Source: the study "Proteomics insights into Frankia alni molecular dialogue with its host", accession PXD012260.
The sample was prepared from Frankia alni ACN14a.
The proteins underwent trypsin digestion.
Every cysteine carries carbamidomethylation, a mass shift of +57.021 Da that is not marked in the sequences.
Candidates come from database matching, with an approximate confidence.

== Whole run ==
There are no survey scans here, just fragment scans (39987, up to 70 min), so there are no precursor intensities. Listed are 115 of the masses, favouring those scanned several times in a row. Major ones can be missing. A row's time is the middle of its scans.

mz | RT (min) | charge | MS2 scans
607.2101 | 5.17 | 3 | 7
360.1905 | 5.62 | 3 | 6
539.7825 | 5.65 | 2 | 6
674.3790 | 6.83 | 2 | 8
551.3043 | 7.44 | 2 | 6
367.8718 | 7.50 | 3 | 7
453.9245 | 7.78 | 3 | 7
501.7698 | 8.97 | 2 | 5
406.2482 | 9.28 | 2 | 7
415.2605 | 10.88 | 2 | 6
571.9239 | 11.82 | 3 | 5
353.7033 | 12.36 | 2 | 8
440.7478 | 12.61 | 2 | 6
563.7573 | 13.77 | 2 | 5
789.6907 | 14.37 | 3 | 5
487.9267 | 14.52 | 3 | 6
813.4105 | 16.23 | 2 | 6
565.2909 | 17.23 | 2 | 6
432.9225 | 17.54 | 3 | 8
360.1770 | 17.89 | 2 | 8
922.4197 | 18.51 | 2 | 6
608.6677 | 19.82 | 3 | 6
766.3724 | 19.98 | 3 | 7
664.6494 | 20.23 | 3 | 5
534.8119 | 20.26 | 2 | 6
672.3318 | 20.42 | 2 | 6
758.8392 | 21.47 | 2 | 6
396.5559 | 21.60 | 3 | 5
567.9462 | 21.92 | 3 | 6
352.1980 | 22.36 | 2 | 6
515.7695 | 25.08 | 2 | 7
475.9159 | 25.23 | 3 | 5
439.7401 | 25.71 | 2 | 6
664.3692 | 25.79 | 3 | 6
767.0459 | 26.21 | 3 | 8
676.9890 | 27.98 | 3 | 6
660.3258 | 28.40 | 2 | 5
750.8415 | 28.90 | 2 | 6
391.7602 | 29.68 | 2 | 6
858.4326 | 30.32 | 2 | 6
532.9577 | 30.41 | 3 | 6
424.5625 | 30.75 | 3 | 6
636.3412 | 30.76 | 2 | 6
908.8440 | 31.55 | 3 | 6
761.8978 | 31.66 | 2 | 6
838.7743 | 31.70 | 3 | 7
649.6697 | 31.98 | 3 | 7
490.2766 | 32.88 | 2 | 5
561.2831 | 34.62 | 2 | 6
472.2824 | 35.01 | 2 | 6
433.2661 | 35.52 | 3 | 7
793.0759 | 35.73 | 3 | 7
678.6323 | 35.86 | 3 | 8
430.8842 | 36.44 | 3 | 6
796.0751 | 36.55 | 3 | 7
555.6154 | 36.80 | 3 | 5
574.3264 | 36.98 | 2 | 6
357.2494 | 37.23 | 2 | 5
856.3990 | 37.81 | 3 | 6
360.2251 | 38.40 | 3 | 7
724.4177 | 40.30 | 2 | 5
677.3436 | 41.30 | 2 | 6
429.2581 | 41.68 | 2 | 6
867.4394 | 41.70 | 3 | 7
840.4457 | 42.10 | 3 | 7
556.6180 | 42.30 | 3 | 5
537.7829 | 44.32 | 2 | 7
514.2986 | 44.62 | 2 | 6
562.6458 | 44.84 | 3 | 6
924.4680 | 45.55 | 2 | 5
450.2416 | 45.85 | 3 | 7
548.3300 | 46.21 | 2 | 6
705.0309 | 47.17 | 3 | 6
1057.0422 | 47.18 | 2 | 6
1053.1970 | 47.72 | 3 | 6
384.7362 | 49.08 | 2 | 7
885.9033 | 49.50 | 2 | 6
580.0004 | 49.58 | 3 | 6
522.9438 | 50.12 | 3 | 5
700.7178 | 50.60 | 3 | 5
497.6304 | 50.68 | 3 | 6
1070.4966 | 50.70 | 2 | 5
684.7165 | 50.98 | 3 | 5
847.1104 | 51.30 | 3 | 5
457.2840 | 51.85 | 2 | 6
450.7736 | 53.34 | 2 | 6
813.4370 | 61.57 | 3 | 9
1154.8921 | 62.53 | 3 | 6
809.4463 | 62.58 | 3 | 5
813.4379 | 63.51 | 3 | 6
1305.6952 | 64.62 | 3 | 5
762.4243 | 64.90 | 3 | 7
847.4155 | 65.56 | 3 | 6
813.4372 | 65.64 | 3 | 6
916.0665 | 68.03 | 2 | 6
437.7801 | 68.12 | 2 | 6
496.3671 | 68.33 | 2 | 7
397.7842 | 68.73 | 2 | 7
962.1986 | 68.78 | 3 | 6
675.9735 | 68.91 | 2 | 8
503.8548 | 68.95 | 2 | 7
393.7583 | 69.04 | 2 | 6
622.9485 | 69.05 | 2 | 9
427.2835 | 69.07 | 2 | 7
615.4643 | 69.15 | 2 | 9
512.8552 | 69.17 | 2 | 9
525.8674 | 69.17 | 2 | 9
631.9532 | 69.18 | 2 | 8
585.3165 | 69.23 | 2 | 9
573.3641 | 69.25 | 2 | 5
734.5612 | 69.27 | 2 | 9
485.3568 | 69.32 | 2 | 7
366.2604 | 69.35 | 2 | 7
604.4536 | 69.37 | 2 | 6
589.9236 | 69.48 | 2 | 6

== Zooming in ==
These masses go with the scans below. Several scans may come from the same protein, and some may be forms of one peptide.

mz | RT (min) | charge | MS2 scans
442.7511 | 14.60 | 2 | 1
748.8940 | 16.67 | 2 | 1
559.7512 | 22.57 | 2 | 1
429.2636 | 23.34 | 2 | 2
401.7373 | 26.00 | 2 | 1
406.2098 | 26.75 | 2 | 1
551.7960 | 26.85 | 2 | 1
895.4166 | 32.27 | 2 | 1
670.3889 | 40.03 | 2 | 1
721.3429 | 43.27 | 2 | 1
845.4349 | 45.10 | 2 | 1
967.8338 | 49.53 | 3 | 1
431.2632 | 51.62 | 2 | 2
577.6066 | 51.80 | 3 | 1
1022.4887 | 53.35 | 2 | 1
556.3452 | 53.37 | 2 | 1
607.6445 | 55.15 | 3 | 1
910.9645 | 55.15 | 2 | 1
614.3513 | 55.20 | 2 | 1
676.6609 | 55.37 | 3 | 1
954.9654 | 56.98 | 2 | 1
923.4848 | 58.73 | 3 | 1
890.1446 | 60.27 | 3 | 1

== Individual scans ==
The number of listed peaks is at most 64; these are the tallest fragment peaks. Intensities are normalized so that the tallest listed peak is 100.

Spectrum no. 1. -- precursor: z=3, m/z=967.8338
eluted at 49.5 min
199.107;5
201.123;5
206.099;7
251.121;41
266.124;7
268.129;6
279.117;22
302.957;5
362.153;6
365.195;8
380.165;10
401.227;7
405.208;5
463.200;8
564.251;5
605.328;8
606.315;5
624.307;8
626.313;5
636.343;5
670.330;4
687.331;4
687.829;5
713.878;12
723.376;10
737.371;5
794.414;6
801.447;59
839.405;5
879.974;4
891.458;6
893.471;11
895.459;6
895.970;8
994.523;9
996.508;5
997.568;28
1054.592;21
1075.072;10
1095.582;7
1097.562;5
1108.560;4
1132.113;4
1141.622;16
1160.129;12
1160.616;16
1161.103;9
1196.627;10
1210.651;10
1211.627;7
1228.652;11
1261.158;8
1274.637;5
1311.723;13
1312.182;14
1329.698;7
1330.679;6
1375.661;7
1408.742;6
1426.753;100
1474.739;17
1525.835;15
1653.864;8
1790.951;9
Assignments: nothing assigned
First choice: unassigned

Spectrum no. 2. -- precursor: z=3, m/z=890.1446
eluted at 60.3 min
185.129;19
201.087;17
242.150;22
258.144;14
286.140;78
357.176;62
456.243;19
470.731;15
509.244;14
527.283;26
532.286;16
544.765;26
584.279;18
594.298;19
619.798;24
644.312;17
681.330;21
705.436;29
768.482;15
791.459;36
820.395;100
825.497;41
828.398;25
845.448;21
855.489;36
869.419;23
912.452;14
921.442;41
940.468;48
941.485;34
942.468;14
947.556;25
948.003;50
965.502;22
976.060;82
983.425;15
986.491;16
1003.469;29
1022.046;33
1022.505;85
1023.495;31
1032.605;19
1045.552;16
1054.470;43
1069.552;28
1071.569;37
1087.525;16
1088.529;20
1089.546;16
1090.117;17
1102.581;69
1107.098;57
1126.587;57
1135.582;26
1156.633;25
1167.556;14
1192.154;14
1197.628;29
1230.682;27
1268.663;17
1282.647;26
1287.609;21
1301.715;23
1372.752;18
Assignments: 286.140 is b3 | 1102.581 is y12 | 357.176 is b4 | 1107.098 is y23++ | 1071.569 is y22++ | 1022.046 is y21++ | 1230.682 is y13 | 527.283 is b6 | 1156.633 is y24++ | 1301.715 is y14 | 965.502 is y20++ | 242.150 is internal-GLA | 845.448 is y9 | 456.243 is b5 | 1372.752 is y15 | 1268.663 is y27-NH3++ | 532.286 is y6 | 1045.552 is y11 | 1192.154 is y25++ | 258.144 is a3
First choice: DGLAVAVLDLEEAAAKGTVEAITAAGGR
Est. probability: 90%

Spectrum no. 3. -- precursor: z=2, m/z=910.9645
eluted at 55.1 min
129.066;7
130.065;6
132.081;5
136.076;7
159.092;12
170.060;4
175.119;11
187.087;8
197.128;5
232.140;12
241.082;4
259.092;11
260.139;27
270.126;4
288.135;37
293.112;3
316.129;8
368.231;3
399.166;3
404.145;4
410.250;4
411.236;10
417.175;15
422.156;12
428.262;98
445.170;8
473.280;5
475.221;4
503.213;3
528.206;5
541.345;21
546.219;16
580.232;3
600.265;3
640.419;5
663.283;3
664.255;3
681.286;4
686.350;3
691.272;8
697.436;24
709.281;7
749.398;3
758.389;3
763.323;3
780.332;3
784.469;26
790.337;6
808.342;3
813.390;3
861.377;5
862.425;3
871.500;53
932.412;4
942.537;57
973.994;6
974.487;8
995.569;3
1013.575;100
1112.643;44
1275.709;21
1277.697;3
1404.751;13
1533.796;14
Assignments: 1013.575 is y11 | 428.262 is y4 | 942.537 is y10 | 871.500 is y9 | 1112.643 is y12 | 288.135 is b2 | 260.139 is a2 | 784.469 is y8 | 697.436 is y7 | 1275.709 is y13 | 541.345 is y5 | 546.219 is b4 | 417.175 is b3 | 1533.796 is y15 | 1404.751 is y14 | 159.092 is imm. W | 232.140 is y2 | 422.156 is internal-EEY | 259.092 is internal-EE | 175.119 is y1 | 411.236 is y4-NH3 | 316.129 is internal-WE | 691.272 is b5-H2O | 445.170 is internal-WEE | 709.281 is b5 | 136.076 is imm. Y | 790.337 is b6-H2O | 640.419 is y6 | 861.377 is b7-H2O | 528.206 is b4-H2O | 197.128 is internal-PV | 404.145 is internal-EEY-H2O | 681.286 is a5 | 241.082 is internal-EE-H2O | 932.412 is b8-H2O | 270.126 is b2-H2O | 410.250 is y4-H2O | 293.112 is internal-EY | 758.389 is y15-H2O++ | 399.166 is b3-H2O | 995.569 is y11-H2O
First choice: TWEEYVAASSGVIPVGR
Est. probability: 99%

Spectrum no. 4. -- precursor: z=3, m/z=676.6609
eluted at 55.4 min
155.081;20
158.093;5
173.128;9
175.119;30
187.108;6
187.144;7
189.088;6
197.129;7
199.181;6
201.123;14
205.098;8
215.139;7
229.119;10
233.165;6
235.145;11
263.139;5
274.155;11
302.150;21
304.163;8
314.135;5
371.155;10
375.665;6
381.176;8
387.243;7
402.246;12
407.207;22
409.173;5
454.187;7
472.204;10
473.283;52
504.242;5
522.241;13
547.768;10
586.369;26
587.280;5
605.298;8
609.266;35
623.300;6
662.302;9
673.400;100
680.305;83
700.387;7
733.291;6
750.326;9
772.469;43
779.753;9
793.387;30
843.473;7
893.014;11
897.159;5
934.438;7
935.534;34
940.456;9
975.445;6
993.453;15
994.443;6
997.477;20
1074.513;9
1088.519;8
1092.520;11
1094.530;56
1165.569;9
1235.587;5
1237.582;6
Assignments: 680.305 is y6 | 1094.530 is y10 | 609.266 is y5 | 793.387 is y7 | 175.119 is y1 | 407.207 is y3 | 302.150 is internal-PGF | 997.477 is y9 | 547.768 is y10++ | 940.456 is y8 | 1165.569 is y11 | 750.326 is b7 | 1088.519 is b11 | 304.163 is b3 | 205.098 is b2 | 934.438 is b9 | 733.291 is b7-NH3 | 158.093 is y1-NH3 | 1235.587 is b12
First choice: FGVTANCIAPGFIASDMTR
Est. probability: 99%
Looks chimeric with: TSGYLTGPTDVYVSLAQVR [z=3] - 189.088 is b2 | 402.246 is y3 | 409.173 is b4 | 473.283 is y4 | 586.369 is y5 | 623.300 is b6 | 673.400 is y6 | 772.469 is y7 | 935.534 is y8 | 993.453 is b10 | 1092.520 is b11

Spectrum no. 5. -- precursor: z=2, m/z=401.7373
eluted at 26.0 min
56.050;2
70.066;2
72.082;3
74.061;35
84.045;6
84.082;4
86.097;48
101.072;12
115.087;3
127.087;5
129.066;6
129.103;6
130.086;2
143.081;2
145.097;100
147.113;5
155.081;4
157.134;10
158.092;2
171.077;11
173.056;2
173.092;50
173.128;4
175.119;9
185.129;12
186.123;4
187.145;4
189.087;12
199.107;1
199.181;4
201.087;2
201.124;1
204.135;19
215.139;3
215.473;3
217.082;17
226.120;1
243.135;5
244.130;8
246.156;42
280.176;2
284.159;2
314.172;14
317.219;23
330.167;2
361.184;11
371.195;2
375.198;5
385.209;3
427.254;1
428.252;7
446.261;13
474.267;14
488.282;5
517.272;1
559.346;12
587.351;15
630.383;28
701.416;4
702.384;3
Assignments: 145.097 is a2 | 173.092 is b2 | 86.097 is imm. L/I | 74.061 is a1 | 630.383 is y6 | 317.219 is y3 | 204.135 is y2 | 314.172 is internal-AIE | 446.261 is y4 | 559.346 is y5 | 185.129 is internal-AI | 157.134 is internal-AI-CO | 244.130 is b3 | 428.252 is y4-H2O | 129.103 is y1-H2O | 84.045 is imm. E-H2O | 147.113 is y1 | 243.135 is internal-IE | 701.416 is y7 | 84.082 is imm. K-NH3 | 186.123 is y2-H2O | 155.081 is b2-H2O | 385.209 is internal-AAIE | 215.139 is internal-IE-CO | 115.087 is internal-AA-CO | 143.081 is internal-AA | 130.086 is y1-NH3 | 280.176 is y5++ | 427.254 is internal-AIEL | 226.120 is b3-H2O
First choice: TAAIELGK
Est. probability: 99%
Looks chimeric with: TDIIDAR [z=2] - 175.119 is y1 | 217.082 is b2 | 246.156 is y2 | 330.167 is b3 | 361.184 is y3 | 474.267 is y4 | 587.351 is y5 | 702.384 is y6

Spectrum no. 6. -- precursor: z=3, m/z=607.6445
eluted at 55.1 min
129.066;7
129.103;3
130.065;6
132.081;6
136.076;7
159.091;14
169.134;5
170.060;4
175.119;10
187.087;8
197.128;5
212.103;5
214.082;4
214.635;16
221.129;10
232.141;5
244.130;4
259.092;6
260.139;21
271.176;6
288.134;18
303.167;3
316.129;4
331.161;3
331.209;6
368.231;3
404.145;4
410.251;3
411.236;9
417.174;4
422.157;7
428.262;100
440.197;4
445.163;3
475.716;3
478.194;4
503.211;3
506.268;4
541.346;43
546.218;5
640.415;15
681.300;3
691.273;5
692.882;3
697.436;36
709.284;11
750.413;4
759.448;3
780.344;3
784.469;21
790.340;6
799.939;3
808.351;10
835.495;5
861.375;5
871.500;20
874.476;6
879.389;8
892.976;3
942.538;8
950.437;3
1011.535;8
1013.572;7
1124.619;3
Same neutral mass as scan 3, at another charge and at about the same time. The peaks in common include that scan's y4, y5, y6, y7, y8, y9, y10 and y11.
Assignments: 428.262 is y4 | 541.346 is y5 | 697.436 is y7 | 260.139 is a2 | 784.469 is y8 | 871.500 is y9 | 288.134 is b2 | 214.635 is y4++ | 640.415 is y6 | 159.091 is imm. W | 709.284 is b5 | 175.119 is y1 | 808.351 is b6 | 411.236 is y4-NH3 | 879.389 is b7 | 942.538 is y10 | 1013.572 is y11 | 136.076 is imm. Y | 422.157 is internal-EEY | 259.092 is internal-EE | 790.340 is b6-H2O | 331.209 is y3 | 271.176 is y5++ | 546.218 is b4 | 861.375 is b7-H2O | 169.134 is internal-PV-CO | 197.128 is internal-PV | 232.141 is y2 | 691.273 is b5-H2O | 244.130 is internal-SGV | 417.174 is b3 | 404.145 is internal-EEY-H2O | 316.129 is internal-WE | 410.251 is y4-H2O | 331.161 is internal-SSGV
First choice: TWEEYVAASSGVIPVGR
Est. probability: 99%

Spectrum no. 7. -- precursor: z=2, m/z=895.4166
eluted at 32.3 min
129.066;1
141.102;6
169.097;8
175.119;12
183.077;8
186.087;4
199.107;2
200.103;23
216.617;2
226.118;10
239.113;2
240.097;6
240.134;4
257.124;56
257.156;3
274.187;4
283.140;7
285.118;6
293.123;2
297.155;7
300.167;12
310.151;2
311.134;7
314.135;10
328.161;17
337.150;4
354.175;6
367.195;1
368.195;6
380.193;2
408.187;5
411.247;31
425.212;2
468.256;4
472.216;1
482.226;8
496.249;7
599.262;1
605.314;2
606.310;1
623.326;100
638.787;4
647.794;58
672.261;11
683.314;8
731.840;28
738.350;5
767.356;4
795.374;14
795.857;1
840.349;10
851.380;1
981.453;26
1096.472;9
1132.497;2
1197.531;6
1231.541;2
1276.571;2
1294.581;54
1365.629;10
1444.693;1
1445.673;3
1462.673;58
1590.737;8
Assignments: 623.326 is y5 | 1462.673 is y13 | 647.794 is y11++ | 257.124 is b3 | 1294.581 is y11 | 411.247 is y3 | 731.840 is y13++ | 981.453 is y8 | 200.103 is b2 | 328.161 is b4 | 795.374 is y7 | 300.167 is a4 | 175.119 is y1 | 672.261 is internal-PTDWGD | 226.118 is internal-GAP | 314.135 is internal-PTD | 1365.629 is y12 | 1096.472 is y9 | 169.097 is internal-AP | 683.314 is y12++ | 183.077 is b2-NH3 | 482.226 is y8-H2O++ | 1590.737 is y15 | 311.134 is b4-NH3 | 496.249 is b6 | 297.155 is internal-GAPA | 1197.531 is y10 | 141.102 is internal-AP-CO | 240.097 is b3-NH3 | 354.175 is internal-QGAP | 408.187 is b5-NH3 | 738.350 is y6 | 638.787 is y11-H2O++ | 186.087 is internal-QG | 767.356 is y14++ | 240.134 is internal-APA | 274.187 is y2 | 468.256 is a6 | 310.151 is b4-H2O | 605.314 is y5-H2O | 199.107 is internal-PT | 1276.571 is y11-H2O | 239.113 is b3-H2O | 425.212 is b5 | 129.066 is internal-GA | 599.262 is y10++ | 367.195 is internal-PAPT | 851.380 is y16-NH3++
First choice: AQGAPAPTDWGDPDHVR
Est. probability: 99%

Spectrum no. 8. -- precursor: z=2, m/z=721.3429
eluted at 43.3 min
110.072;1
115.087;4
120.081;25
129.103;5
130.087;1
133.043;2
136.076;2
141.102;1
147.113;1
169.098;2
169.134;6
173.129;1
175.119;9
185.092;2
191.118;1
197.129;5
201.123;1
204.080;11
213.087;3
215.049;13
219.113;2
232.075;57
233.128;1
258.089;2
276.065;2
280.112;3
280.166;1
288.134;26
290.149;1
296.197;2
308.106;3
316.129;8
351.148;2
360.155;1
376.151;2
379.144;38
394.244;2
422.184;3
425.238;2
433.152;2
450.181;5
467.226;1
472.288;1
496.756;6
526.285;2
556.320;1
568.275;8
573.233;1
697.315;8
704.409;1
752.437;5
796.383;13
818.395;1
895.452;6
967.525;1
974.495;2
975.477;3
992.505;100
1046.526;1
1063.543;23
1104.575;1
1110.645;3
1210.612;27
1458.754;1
Assignments: 992.505 is y8 | 232.075 is b2 | 379.144 is b3 | 1210.612 is y10 | 120.081 is imm. F | 1063.543 is y9 | 796.383 is y6 | 204.080 is a2 | 175.119 is y1 | 568.275 is y4 | 697.315 is y5 | 496.756 is y8++ | 169.134 is internal-PV-CO | 895.452 is y7 | 450.181 is b4 | 197.129 is internal-PV | 308.106 is internal-CF | 422.184 is a4 | 280.112 is internal-CF-CO | 425.238 is internal-PVVE | 219.113 is internal-FA | 296.197 is internal-PVV | 136.076 is imm. Y | 133.043 is imm. C(cam) | 169.098 is internal-AP | 526.285 is internal-PVVET | 974.495 is y8-H2O | 351.148 is a3 | 191.118 is internal-FA-CO | 467.226 is y3 | 141.102 is internal-AP-CO
First choice: ACFAPVVETYER
Est. probability: 99%

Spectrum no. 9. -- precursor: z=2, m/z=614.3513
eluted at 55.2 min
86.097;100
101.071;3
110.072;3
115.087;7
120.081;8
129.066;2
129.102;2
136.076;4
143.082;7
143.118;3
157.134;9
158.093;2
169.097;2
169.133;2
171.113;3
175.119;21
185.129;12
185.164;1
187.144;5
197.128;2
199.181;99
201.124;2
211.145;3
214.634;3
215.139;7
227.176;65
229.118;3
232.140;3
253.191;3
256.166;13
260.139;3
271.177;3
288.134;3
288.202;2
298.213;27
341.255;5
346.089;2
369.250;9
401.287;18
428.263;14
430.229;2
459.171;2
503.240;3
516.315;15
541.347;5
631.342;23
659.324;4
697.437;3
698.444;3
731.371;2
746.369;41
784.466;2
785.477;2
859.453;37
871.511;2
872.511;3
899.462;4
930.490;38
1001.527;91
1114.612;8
Assignments: 86.097 is imm. L/I | 199.181 is a2 | 1001.527 is y9 | 227.176 is b2 | 746.369 is y6 | 930.490 is y8 | 859.453 is y7 | 298.213 is b3 | 631.342 is y5 | 175.119 is y1 | 401.287 is y3 | 516.315 is y4 | 256.166 is internal-LAA | 185.129 is internal-LA | 157.134 is internal-LA-CO | 369.250 is b4 | 1114.612 is y10 | 115.087 is internal-AA-CO | 143.082 is internal-AA | 341.255 is a4 | 229.118 is internal-LD | 271.177 is y2-NH3 | 430.229 is y7++ | 201.124 is internal-LD-CO | 459.171 is internal-LDDD | 288.202 is y2 | 158.093 is y1-NH3 | 346.089 is internal-DDD
First choice: LLAALDDDLLR
Est. probability: 99%

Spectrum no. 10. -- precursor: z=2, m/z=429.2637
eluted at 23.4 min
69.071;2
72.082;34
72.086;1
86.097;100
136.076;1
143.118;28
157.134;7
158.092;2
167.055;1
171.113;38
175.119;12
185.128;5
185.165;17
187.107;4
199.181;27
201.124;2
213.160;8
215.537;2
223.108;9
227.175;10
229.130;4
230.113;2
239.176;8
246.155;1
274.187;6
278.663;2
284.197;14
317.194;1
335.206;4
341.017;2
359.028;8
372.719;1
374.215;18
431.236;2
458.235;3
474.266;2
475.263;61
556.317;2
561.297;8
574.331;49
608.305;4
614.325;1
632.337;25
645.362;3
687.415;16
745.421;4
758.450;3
Assignments: 86.097 is imm. L/I | 475.263 is y5 | 574.331 is y6 | 171.113 is b2 | 72.082 is imm. V | 143.118 is a2 | 374.215 is y4 | 185.165 is internal-IV-CO | 687.415 is y7 | 284.197 is b3 | 175.119 is y1 | 213.160 is internal-IV | 157.134 is internal-AI-CO | 185.128 is internal-AI | 335.206 is y7-H2O++ | 229.130 is y2-NH3 | 458.235 is y5-NH3 | 758.450 is y8 | 201.124 is internal-VT | 158.092 is y1-NH3 | 556.317 is y6-H2O | 278.663 is y6-H2O++ | 230.113 is internal-TGA | 246.155 is y2 | 317.194 is y3
First choice: VAIVTGAAR
Est. probability: 65%
Other contenders: VALVTGAAR - 35%
These differ only by I and L, which have the same mass.
Looks chimeric with: ILASAEVR [z=2] - 227.175 is b2 | 274.187 is y2 | 474.266 is y4 | 561.297 is y5 | 632.337 is y6 | 745.421 is y7

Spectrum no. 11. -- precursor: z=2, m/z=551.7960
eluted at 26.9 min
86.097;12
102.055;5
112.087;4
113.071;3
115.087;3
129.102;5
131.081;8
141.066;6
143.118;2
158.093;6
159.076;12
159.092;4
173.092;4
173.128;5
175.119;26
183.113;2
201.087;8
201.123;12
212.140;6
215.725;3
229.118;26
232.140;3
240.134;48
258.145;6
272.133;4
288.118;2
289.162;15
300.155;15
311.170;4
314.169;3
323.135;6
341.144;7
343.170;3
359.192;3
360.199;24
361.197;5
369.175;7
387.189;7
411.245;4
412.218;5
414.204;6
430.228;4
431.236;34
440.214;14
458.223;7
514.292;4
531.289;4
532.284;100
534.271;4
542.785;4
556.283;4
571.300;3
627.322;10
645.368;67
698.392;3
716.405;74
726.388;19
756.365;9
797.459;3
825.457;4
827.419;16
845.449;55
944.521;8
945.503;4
Assignments: 532.284 is y6 | 716.405 is y8 | 645.368 is y7 | 845.449 is y9 | 240.134 is b3-H2O | 431.236 is y5 | 175.119 is y1 | 229.118 is internal-VE | 360.199 is y4 | 300.155 is internal-VEA | 289.162 is y3 | 440.214 is b5-H2O | 159.076 is b2 | 86.097 is imm. L/I | 201.123 is internal-TV | 944.521 is y10 | 201.087 is internal-EA | 131.081 is a2 | 387.189 is b4 | 458.223 is b5 | 369.175 is b4-H2O | 258.145 is b3 | 141.066 is b2-H2O | 158.093 is y1-NH3 | 102.055 is imm. E | 173.128 is internal-TV-CO | 430.228 is a5 | 272.133 is y3-NH3 | 112.087 is imm. R-NH3 | 173.092 is internal-TA | 359.192 is a4 | 343.170 is y4-NH3 | 698.392 is y8-H2O | 314.169 is internal-EAI | 232.140 is y2 | 183.113 is internal-TV-H2O
First choice: GTVEAITAAGGR
Est. probability: 99%
Looks chimeric with: QRVDGLGVAESEVHR [z=3] - 411.245 is y3 | 556.283 is b5 | 627.322 is y5 | 726.388 is b7 | 756.365 is y6 | 825.457 is b8

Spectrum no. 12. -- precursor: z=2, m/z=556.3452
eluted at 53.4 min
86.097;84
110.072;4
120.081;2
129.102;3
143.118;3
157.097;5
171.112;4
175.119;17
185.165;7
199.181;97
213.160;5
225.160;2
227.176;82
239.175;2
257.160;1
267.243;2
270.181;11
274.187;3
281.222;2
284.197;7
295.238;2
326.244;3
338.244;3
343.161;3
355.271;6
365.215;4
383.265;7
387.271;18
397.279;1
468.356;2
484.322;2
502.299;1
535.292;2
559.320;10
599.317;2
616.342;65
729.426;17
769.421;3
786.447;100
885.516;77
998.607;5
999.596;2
Assignments: 786.447 is y8 | 199.181 is a2 | 86.097 is imm. L/I | 227.176 is b2 | 885.516 is y9 | 616.342 is y6 | 387.271 is y3 | 729.426 is y7 | 175.119 is y1 | 270.181 is internal-LVG | 559.320 is y5 | 185.165 is internal-LV-CO | 383.265 is b4 | 355.271 is a4 | 157.097 is internal-VG | 213.160 is internal-LV | 998.607 is y10 | 171.112 is internal-GL | 365.215 is y7++ | 143.118 is internal-GL-CO | 769.421 is y8-NH3 | 326.244 is b3 | 343.161 is internal-LGGD | 129.102 is internal-VG-CO | 274.187 is y2 | 599.317 is y6-NH3 | 502.299 is y4 | 257.160 is y2-NH3
First choice: LLVGLGGDLVR
Est. probability: 99%

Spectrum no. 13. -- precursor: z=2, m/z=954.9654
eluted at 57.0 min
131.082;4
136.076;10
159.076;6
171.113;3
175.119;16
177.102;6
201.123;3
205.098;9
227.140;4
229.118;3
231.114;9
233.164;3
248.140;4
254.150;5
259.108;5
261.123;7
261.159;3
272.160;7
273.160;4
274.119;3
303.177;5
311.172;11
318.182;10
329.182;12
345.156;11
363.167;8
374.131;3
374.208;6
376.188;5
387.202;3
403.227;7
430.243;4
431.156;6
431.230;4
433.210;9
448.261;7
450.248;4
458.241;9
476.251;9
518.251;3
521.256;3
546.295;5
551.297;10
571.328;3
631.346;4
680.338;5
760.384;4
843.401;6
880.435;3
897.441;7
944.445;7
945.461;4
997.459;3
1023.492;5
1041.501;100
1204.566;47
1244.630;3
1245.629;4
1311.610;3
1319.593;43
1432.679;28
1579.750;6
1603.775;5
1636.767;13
Assignments: nothing assigned
First choice: unknown

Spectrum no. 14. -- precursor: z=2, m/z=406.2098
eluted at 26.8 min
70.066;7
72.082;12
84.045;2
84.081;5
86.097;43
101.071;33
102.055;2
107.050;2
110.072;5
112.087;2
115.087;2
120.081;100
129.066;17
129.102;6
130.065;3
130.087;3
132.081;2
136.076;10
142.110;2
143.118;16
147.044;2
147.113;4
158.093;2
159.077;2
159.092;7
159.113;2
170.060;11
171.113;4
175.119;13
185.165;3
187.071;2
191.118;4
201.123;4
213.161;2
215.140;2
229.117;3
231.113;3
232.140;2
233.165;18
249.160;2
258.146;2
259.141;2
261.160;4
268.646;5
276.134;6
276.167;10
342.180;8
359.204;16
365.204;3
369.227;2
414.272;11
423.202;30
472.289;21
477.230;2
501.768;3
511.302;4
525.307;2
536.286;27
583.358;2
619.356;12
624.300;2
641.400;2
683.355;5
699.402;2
Assignments: 120.081 is imm. F | 86.097 is imm. L/I | 101.071 is a2 | 423.202 is y3 | 536.286 is y4 | 472.289 is y4-CH4SO | 233.165 is internal-FL-CO | 129.066 is b2 | 359.204 is y3-CH4SO | 175.119 is y1 | 619.356 is y5-CH4SO | 276.167 is y2 | 342.180 is y5++ | 276.134 is b3 | 268.646 is y4++ | 683.355 is y5 | 261.160 is internal-FL | 112.087 is imm. R-NH3 | 259.141 is y2-NH3 | 158.093 is y1-NH3
First choice: GAFLM(ox)TR
Est. probability: 99%

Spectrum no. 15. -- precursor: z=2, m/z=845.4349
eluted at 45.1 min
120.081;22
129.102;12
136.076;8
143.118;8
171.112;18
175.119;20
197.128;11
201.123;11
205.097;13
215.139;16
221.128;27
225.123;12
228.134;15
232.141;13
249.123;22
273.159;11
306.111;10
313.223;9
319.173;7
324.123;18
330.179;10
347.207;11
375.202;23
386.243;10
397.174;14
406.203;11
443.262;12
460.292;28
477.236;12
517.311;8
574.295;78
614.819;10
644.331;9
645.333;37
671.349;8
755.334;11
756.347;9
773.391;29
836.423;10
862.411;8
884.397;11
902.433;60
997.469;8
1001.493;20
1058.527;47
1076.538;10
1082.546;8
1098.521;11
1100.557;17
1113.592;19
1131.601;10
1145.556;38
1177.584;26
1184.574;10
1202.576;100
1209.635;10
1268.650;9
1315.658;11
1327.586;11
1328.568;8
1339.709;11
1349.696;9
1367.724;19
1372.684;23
Assignments: 1202.576 is y13 | 574.295 is y6 | 902.433 is y9 | 1058.527 is y11 | 1145.556 is y12 | 645.333 is y7 | 773.391 is y8 | 1372.684 is y15 | 375.202 is b4 | 120.081 is imm. F | 1001.493 is y10 | 175.119 is y1 | 171.112 is internal-GL | 228.134 is internal-GLG | 205.097 is b2 | 347.207 is a4 | 406.203 is y4 | 1315.658 is y14 | 836.423 is precursor-H2O++ | 1184.574 is y13-H2O | 143.118 is internal-GL-CO | 671.349 is b8-H2O | 319.173 is y3
First choice: FGLGLGSGVEQAPASGSR
Est. probability: 99%

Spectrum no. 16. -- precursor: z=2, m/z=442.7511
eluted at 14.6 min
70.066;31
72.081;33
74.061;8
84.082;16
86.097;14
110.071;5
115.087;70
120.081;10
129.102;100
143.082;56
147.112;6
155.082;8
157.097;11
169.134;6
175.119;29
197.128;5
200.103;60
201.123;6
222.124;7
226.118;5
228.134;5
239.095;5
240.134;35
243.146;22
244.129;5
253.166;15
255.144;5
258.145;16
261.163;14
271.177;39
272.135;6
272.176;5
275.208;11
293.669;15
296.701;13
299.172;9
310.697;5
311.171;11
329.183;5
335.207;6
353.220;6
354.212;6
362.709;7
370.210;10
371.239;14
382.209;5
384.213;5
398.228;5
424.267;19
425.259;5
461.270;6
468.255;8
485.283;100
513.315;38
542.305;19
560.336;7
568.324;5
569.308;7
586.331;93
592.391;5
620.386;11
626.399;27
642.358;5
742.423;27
Assignments: 129.102 is internal-GV-CO | 485.283 is y4 | 586.331 is y5 | 115.087 is a2 | 200.103 is b3 | 143.082 is b2 | 271.177 is a4 | 240.134 is internal-GVT-H2O | 72.081 is imm. V | 70.066 is imm. P | 175.119 is y1 | 742.423 is y7 | 243.146 is y4++ | 258.145 is internal-GVT | 293.669 is y5++ | 311.171 is internal-PVN | 157.097 is internal-GV | 299.172 is b4 | 468.255 is y4-NH3 | 74.061 is imm. T | 569.308 is y5-NH3 | 362.709 is y7-H2O++ | 201.123 is internal-VT | 169.134 is internal-PV-CO | 272.135 is y2-NH3 | 329.183 is internal-AGVT | 398.228 is y8-H2O++ | 382.209 is b5-H2O | 228.134 is internal-AGV | 568.324 is y5-H2O | 197.128 is internal-PV
First choice: AAGVTPVNR
Est. probability: 99%

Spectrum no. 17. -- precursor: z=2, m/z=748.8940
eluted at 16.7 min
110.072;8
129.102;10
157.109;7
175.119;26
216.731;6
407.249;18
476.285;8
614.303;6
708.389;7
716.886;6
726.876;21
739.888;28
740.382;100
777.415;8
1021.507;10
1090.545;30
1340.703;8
Assignments: 740.382 is precursor-NH3++ | 1090.545 is y10 | 739.888 is precursor-H2O++ | 175.119 is y1 | 407.249 is b3 | 1021.507 is b9 | 476.285 is y4 | 110.072 is imm. H | 777.415 is y7 | 1340.703 is y12 | 157.109 is y1-H2O | 614.303 is y11++
First choice: RLHPSETAELTSR
Est. probability: 99%

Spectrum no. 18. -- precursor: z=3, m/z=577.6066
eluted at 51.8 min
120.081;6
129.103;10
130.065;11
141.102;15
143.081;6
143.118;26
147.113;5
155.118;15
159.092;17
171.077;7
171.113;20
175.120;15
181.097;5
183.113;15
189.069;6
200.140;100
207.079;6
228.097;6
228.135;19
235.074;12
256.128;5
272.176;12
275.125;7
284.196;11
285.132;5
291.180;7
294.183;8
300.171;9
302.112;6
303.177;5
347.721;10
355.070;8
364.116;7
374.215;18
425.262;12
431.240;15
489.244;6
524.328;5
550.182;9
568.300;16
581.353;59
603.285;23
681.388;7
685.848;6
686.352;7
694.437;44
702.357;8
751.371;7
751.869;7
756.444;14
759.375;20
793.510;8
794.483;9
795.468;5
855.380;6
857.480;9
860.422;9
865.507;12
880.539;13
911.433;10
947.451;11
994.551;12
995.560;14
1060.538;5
Assignments: 581.353 is y5 | 694.437 is y6 | 159.092 is imm. W | 175.120 is y1 | 995.560 is y9 | 880.539 is y8 | 235.074 is b2 | 425.262 is y3 | 347.721 is y6++ | 550.182 is b5 | 793.510 is y7 | 364.116 is b3 | 291.180 is y5++ | 171.077 is b2-CH4SO | 207.079 is a2 | 524.328 is y4
First choice: M(ox)SEADWDSVIGVHLR
Est. probability: 90%
Looks chimeric with: NIMGTSMEALIHHFK [z=3] - 147.113 is y1 | 228.135 is b2 | 294.183 is y2 | 431.240 is y3 | 568.300 is y4 | 681.388 is y5 | 865.507 is y7 | 994.551 is y8

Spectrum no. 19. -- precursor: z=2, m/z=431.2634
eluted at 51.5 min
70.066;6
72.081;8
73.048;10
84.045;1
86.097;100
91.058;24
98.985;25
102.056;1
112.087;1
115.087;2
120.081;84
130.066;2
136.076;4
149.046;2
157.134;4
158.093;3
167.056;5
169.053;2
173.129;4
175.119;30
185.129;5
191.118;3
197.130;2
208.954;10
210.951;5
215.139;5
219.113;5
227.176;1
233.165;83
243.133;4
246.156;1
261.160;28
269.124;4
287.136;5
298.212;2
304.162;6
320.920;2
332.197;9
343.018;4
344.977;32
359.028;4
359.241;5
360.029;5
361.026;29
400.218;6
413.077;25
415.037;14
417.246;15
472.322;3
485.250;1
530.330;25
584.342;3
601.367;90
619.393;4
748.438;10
Assignments: 86.097 is imm. L/I | 601.367 is y5 | 120.081 is imm. F | 233.165 is a2 | 175.119 is y1 | 261.160 is b2 | 530.330 is y4 | 417.246 is y3 | 748.438 is y6 | 332.197 is b3 | 304.162 is y2 | 400.218 is y3-NH3 | 219.113 is internal-FA | 287.136 is y2-NH3 | 185.129 is internal-AL | 215.139 is internal-LE-CO | 243.133 is internal-LE | 157.134 is internal-AL-CO | 191.118 is internal-FA-CO | 158.093 is y1-NH3 | 584.342 is y5-NH3 | 298.212 is internal-ALL | 84.045 is imm. E-H2O | 102.056 is imm. E | 227.176 is internal-LL | 112.087 is imm. R-NH3
First choice: LFALLER
Est. probability: 99%

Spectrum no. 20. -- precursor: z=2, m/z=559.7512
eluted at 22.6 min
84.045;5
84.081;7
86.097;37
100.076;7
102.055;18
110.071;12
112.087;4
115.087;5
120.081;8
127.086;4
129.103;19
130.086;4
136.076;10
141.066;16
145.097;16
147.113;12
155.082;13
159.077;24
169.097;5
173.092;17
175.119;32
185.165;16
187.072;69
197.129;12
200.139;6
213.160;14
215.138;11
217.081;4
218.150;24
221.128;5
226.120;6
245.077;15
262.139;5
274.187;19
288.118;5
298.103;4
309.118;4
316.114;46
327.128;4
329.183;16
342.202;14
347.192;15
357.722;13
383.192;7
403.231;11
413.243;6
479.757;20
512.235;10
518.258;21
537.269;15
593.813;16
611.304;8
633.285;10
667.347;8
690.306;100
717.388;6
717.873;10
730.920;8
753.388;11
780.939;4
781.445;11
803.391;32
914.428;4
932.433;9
Assignments: 690.306 is y6 | 187.072 is b2 | 316.114 is b3 | 86.097 is imm. L/I | 175.119 is y1 | 803.391 is y7 | 159.077 is a2 | 518.258 is y4 | 274.187 is y2 | 102.055 is imm. E | 245.077 is internal-DE | 403.231 is y3 | 633.285 is y5 | 932.433 is y8 | 288.118 is a3 | 84.045 is imm. E-H2O | 298.103 is b3-H2O | 914.428 is y8-H2O | 217.081 is internal-DE-CO | 112.087 is imm. R-NH3
First choice: ADEIGDDEVR
Est. probability: 99%

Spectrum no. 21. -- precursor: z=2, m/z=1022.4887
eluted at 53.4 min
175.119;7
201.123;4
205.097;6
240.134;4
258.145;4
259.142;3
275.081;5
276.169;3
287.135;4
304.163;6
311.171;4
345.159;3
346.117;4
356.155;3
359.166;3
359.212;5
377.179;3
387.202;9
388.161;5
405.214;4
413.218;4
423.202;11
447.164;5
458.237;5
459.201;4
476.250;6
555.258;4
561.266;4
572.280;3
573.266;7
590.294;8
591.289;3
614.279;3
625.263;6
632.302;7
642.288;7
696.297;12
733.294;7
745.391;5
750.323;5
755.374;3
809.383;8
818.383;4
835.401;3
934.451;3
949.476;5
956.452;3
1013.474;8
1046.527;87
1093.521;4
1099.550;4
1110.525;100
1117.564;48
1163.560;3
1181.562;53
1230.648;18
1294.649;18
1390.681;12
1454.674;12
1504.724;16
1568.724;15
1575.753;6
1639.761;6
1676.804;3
Against scan 4, the neutral mass is about 16.00 Da heavier. Recurring here: scan 4's b2, b3, b7, b9 and y1. Moved by the same mass: scan 4's y3 to 423.202, y5 to 625.263, y6 to 696.297, y7 to 809.383, y8 to 956.452.
Assignments: 1110.525 is y10 | 1046.527 is y10-CH4SO | 1181.562 is y11 | 1117.564 is y11-CH4SO | 1294.649 is y12 | 1230.648 is y12-CH4SO | 1504.724 is y14-CH4SO | 1568.724 is y14 | 696.297 is y6 | 1454.674 is y13 | 1390.681 is y13-CH4SO | 423.202 is y3 | 387.202 is b4-H2O | 809.383 is y7 | 1013.474 is y9 | 590.294 is b6 | 573.266 is b6-NH3 | 175.119 is y1 | 632.302 is y6-CH4SO | 733.294 is b7-NH3 | 1575.753 is y15-CH4SO | 1639.761 is y15 | 304.163 is b3 | 625.263 is y5 | 205.097 is b2 | 476.250 is b5 | 750.323 is b7 | 458.237 is b5-H2O | 447.164 is internal-TANC | 949.476 is y9-CH4SO | 275.081 is internal-NC | 459.201 is internal-ANCI | 258.145 is internal-GVT | 201.123 is internal-VT | 405.214 is b4 | 240.134 is internal-GVT-H2O | 346.117 is internal-ANC | 287.135 is internal-TAN | 561.266 is y5-CH4SO | 572.280 is b6-H2O | 934.451 is b9 | 259.142 is y2-NH3 | 1163.560 is y11-H2O | 1676.804 is y16-CH4SO | 956.452 is y8 | 276.169 is y2 | 345.159 is internal-CIA | 591.289 is y11++
First choice: FGVTANCIAPGFIASDM(ox)TR
Est. probability: 99%

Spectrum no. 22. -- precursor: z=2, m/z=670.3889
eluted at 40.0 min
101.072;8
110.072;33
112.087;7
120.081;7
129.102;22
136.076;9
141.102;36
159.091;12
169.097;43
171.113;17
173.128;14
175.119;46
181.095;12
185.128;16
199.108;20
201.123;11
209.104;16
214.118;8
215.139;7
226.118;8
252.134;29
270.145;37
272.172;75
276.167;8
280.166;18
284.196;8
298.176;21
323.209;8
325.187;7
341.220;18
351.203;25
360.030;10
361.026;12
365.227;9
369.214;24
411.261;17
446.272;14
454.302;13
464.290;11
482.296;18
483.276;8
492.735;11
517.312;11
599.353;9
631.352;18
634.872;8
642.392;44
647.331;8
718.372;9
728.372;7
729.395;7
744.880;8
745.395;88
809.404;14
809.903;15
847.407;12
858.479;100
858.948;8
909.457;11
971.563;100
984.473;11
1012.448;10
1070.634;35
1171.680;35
Assignments: 971.563 is y9 | 858.479 is y8 | 745.395 is y7 | 175.119 is y1 | 169.097 is b2 | 270.145 is b3 | 141.102 is a2 | 1070.634 is y10 | 1171.680 is y11 | 252.134 is b3-H2O | 351.203 is b4-H2O | 369.214 is b4 | 298.176 is internal-PTV | 199.108 is internal-PT | 341.220 is a4 | 631.352 is y6 | 482.296 is b5 | 280.166 is internal-PTV-H2O | 411.261 is internal-PTVL | 171.113 is internal-GI | 173.128 is internal-TV-CO | 446.272 is y4 | 454.302 is a5 | 464.290 is b5-H2O | 201.123 is internal-TV | 517.312 is y5 | 634.872 is y12++ | 276.167 is y2 | 215.139 is internal-IT | 728.372 is y7-NH3 | 112.087 is imm. R-NH3
First choice: APTVLINNAGITR
Est. probability: 99%

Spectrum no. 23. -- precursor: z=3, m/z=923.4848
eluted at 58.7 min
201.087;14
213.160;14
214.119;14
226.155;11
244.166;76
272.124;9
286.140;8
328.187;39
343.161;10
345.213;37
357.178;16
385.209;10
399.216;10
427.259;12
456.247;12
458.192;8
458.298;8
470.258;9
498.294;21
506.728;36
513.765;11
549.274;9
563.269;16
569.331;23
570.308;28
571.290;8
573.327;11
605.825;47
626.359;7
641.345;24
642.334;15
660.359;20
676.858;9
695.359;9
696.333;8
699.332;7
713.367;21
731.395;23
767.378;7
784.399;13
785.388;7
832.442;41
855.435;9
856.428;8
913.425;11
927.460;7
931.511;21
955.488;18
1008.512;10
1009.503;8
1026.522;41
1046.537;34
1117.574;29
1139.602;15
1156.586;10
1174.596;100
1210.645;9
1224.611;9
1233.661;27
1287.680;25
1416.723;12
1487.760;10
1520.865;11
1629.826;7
Assignments: 1174.596 is y12 | 244.166 is y2 | 832.442 is y8 | 1026.522 is b12 | 328.187 is b3 | 345.213 is y3 | 1046.537 is y10 | 1117.574 is y11 | 1287.680 is y13 | 731.395 is y7 | 569.331 is b6 | 931.511 is y9 | 498.294 is b5 | 660.359 is y6 | 955.488 is b11 | 357.178 is internal-DVAA | 1139.602 is b13 | 213.160 is b2 | 214.119 is internal-AAA | 201.087 is internal-AE | 1416.723 is y14 | 427.259 is b4 | 573.327 is y5 | 226.155 is y2-H2O | 1487.760 is y15 | 343.161 is internal-AAAE | 385.209 is internal-AAEL | 1156.586 is y12-H2O | 1008.512 is b12-H2O | 272.124 is internal-AAE | 1210.645 is b14 | 458.298 is y4 | 286.140 is internal-DVA | 1009.503 is b12-NH3 | 1629.826 is y17
First choice: VLDVAAGSGNAAIAAAELGADVTASDLTPK
Est. probability: 99%

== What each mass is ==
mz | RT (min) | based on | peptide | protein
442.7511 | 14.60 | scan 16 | AAGVTPVNR | Methyltransferase type 11 domain-containing protein (Q0RED1)
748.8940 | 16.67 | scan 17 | RLHPSETAELTSR | mug
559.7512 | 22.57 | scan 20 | ADEIGDDEVR | mug
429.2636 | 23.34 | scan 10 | VAIVTGAAR (I or L uncertain) | Short chain dehydrogenase (Q0RK55)
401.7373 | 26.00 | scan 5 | TAAIELGK | Short chain dehydrogenase (Q0RK55)
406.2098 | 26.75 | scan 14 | GAFLM(ox)TR | Short chain dehydrogenase (Q0RK55)
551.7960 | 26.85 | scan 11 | GTVEAITAAGGR | Short chain dehydrogenase (Q0RK55)
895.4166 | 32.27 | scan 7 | AQGAPAPTDWGDPDHVR | Methyltransferase type 11 domain-containing protein (Q0RED1)
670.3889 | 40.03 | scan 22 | APTVLINNAGITR | Short chain dehydrogenase (Q0RK55)
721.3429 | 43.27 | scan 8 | ACFAPVVETYER | Methyltransferase type 11 domain-containing protein (Q0RED1)
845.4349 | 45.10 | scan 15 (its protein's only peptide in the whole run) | FGLGLGSGVEQAPASGSR | Uncharacterized protein (Q0RNF9) (rests on one peptide)
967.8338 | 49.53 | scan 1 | unassigned | -
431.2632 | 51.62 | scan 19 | LFALLER | Methyltransferase type 11 domain-containing protein (Q0RED1)
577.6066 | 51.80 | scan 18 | M(ox)SEADWDSVIGVHLR | Short chain dehydrogenase (Q0RK55)
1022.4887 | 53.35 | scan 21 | FGVTANCIAPGFIASDM(ox)TR | Short chain dehydrogenase (Q0RK55)
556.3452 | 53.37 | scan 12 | LLVGLGGDLVR | Methyltransferase type 11 domain-containing protein (Q0RED1)
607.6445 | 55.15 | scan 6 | TWEEYVAASSGVIPVGR | Short chain dehydrogenase (Q0RK55)
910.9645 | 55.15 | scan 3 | TWEEYVAASSGVIPVGR | Short chain dehydrogenase (Q0RK55)
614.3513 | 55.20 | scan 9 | LLAALDDDLLR | Methyltransferase type 11 domain-containing protein (Q0RED1)
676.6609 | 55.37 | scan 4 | FGVTANCIAPGFIASDMTR | Short chain dehydrogenase (Q0RK55)
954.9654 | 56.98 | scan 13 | unassigned | -
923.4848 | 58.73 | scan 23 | VLDVAAGSGNAAIAAAELGADVTASDLTPK | Methyltransferase type 11 domain-containing protein (Q0RED1)
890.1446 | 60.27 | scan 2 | DGLAVAVLDLEEAAAKGTVEAITAAGGR | Short chain dehydrogenase (Q0RK55)

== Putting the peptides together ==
- Scans 2, 3, 4, 5, 6, 10, 11, 14, 18, 21 and 22: 9 peptides of Short chain dehydrogenase (FRAAL3460, Q0RK55). These scans cover residues 8-16, 29-56, 83-95, 102-123, 167-193 and 202-218 of its 253 residues.
- Scans 7, 8, 9, 12, 16, 19 and 23: 7 peptides of Methyltransferase type 11 domain-containing protein (FRAAL5546, Q0RED1). These scans cover residues 5-54, 133-139, 145-161, 195-206 and 213-223 of its 252 residues.
- Scans 17 and 20: 2 peptides of DNA glycosylase, G/U mismatch-specific (mug, Q0RRS7). These scans cover residues 78-90 and 105-114 of its 196 residues.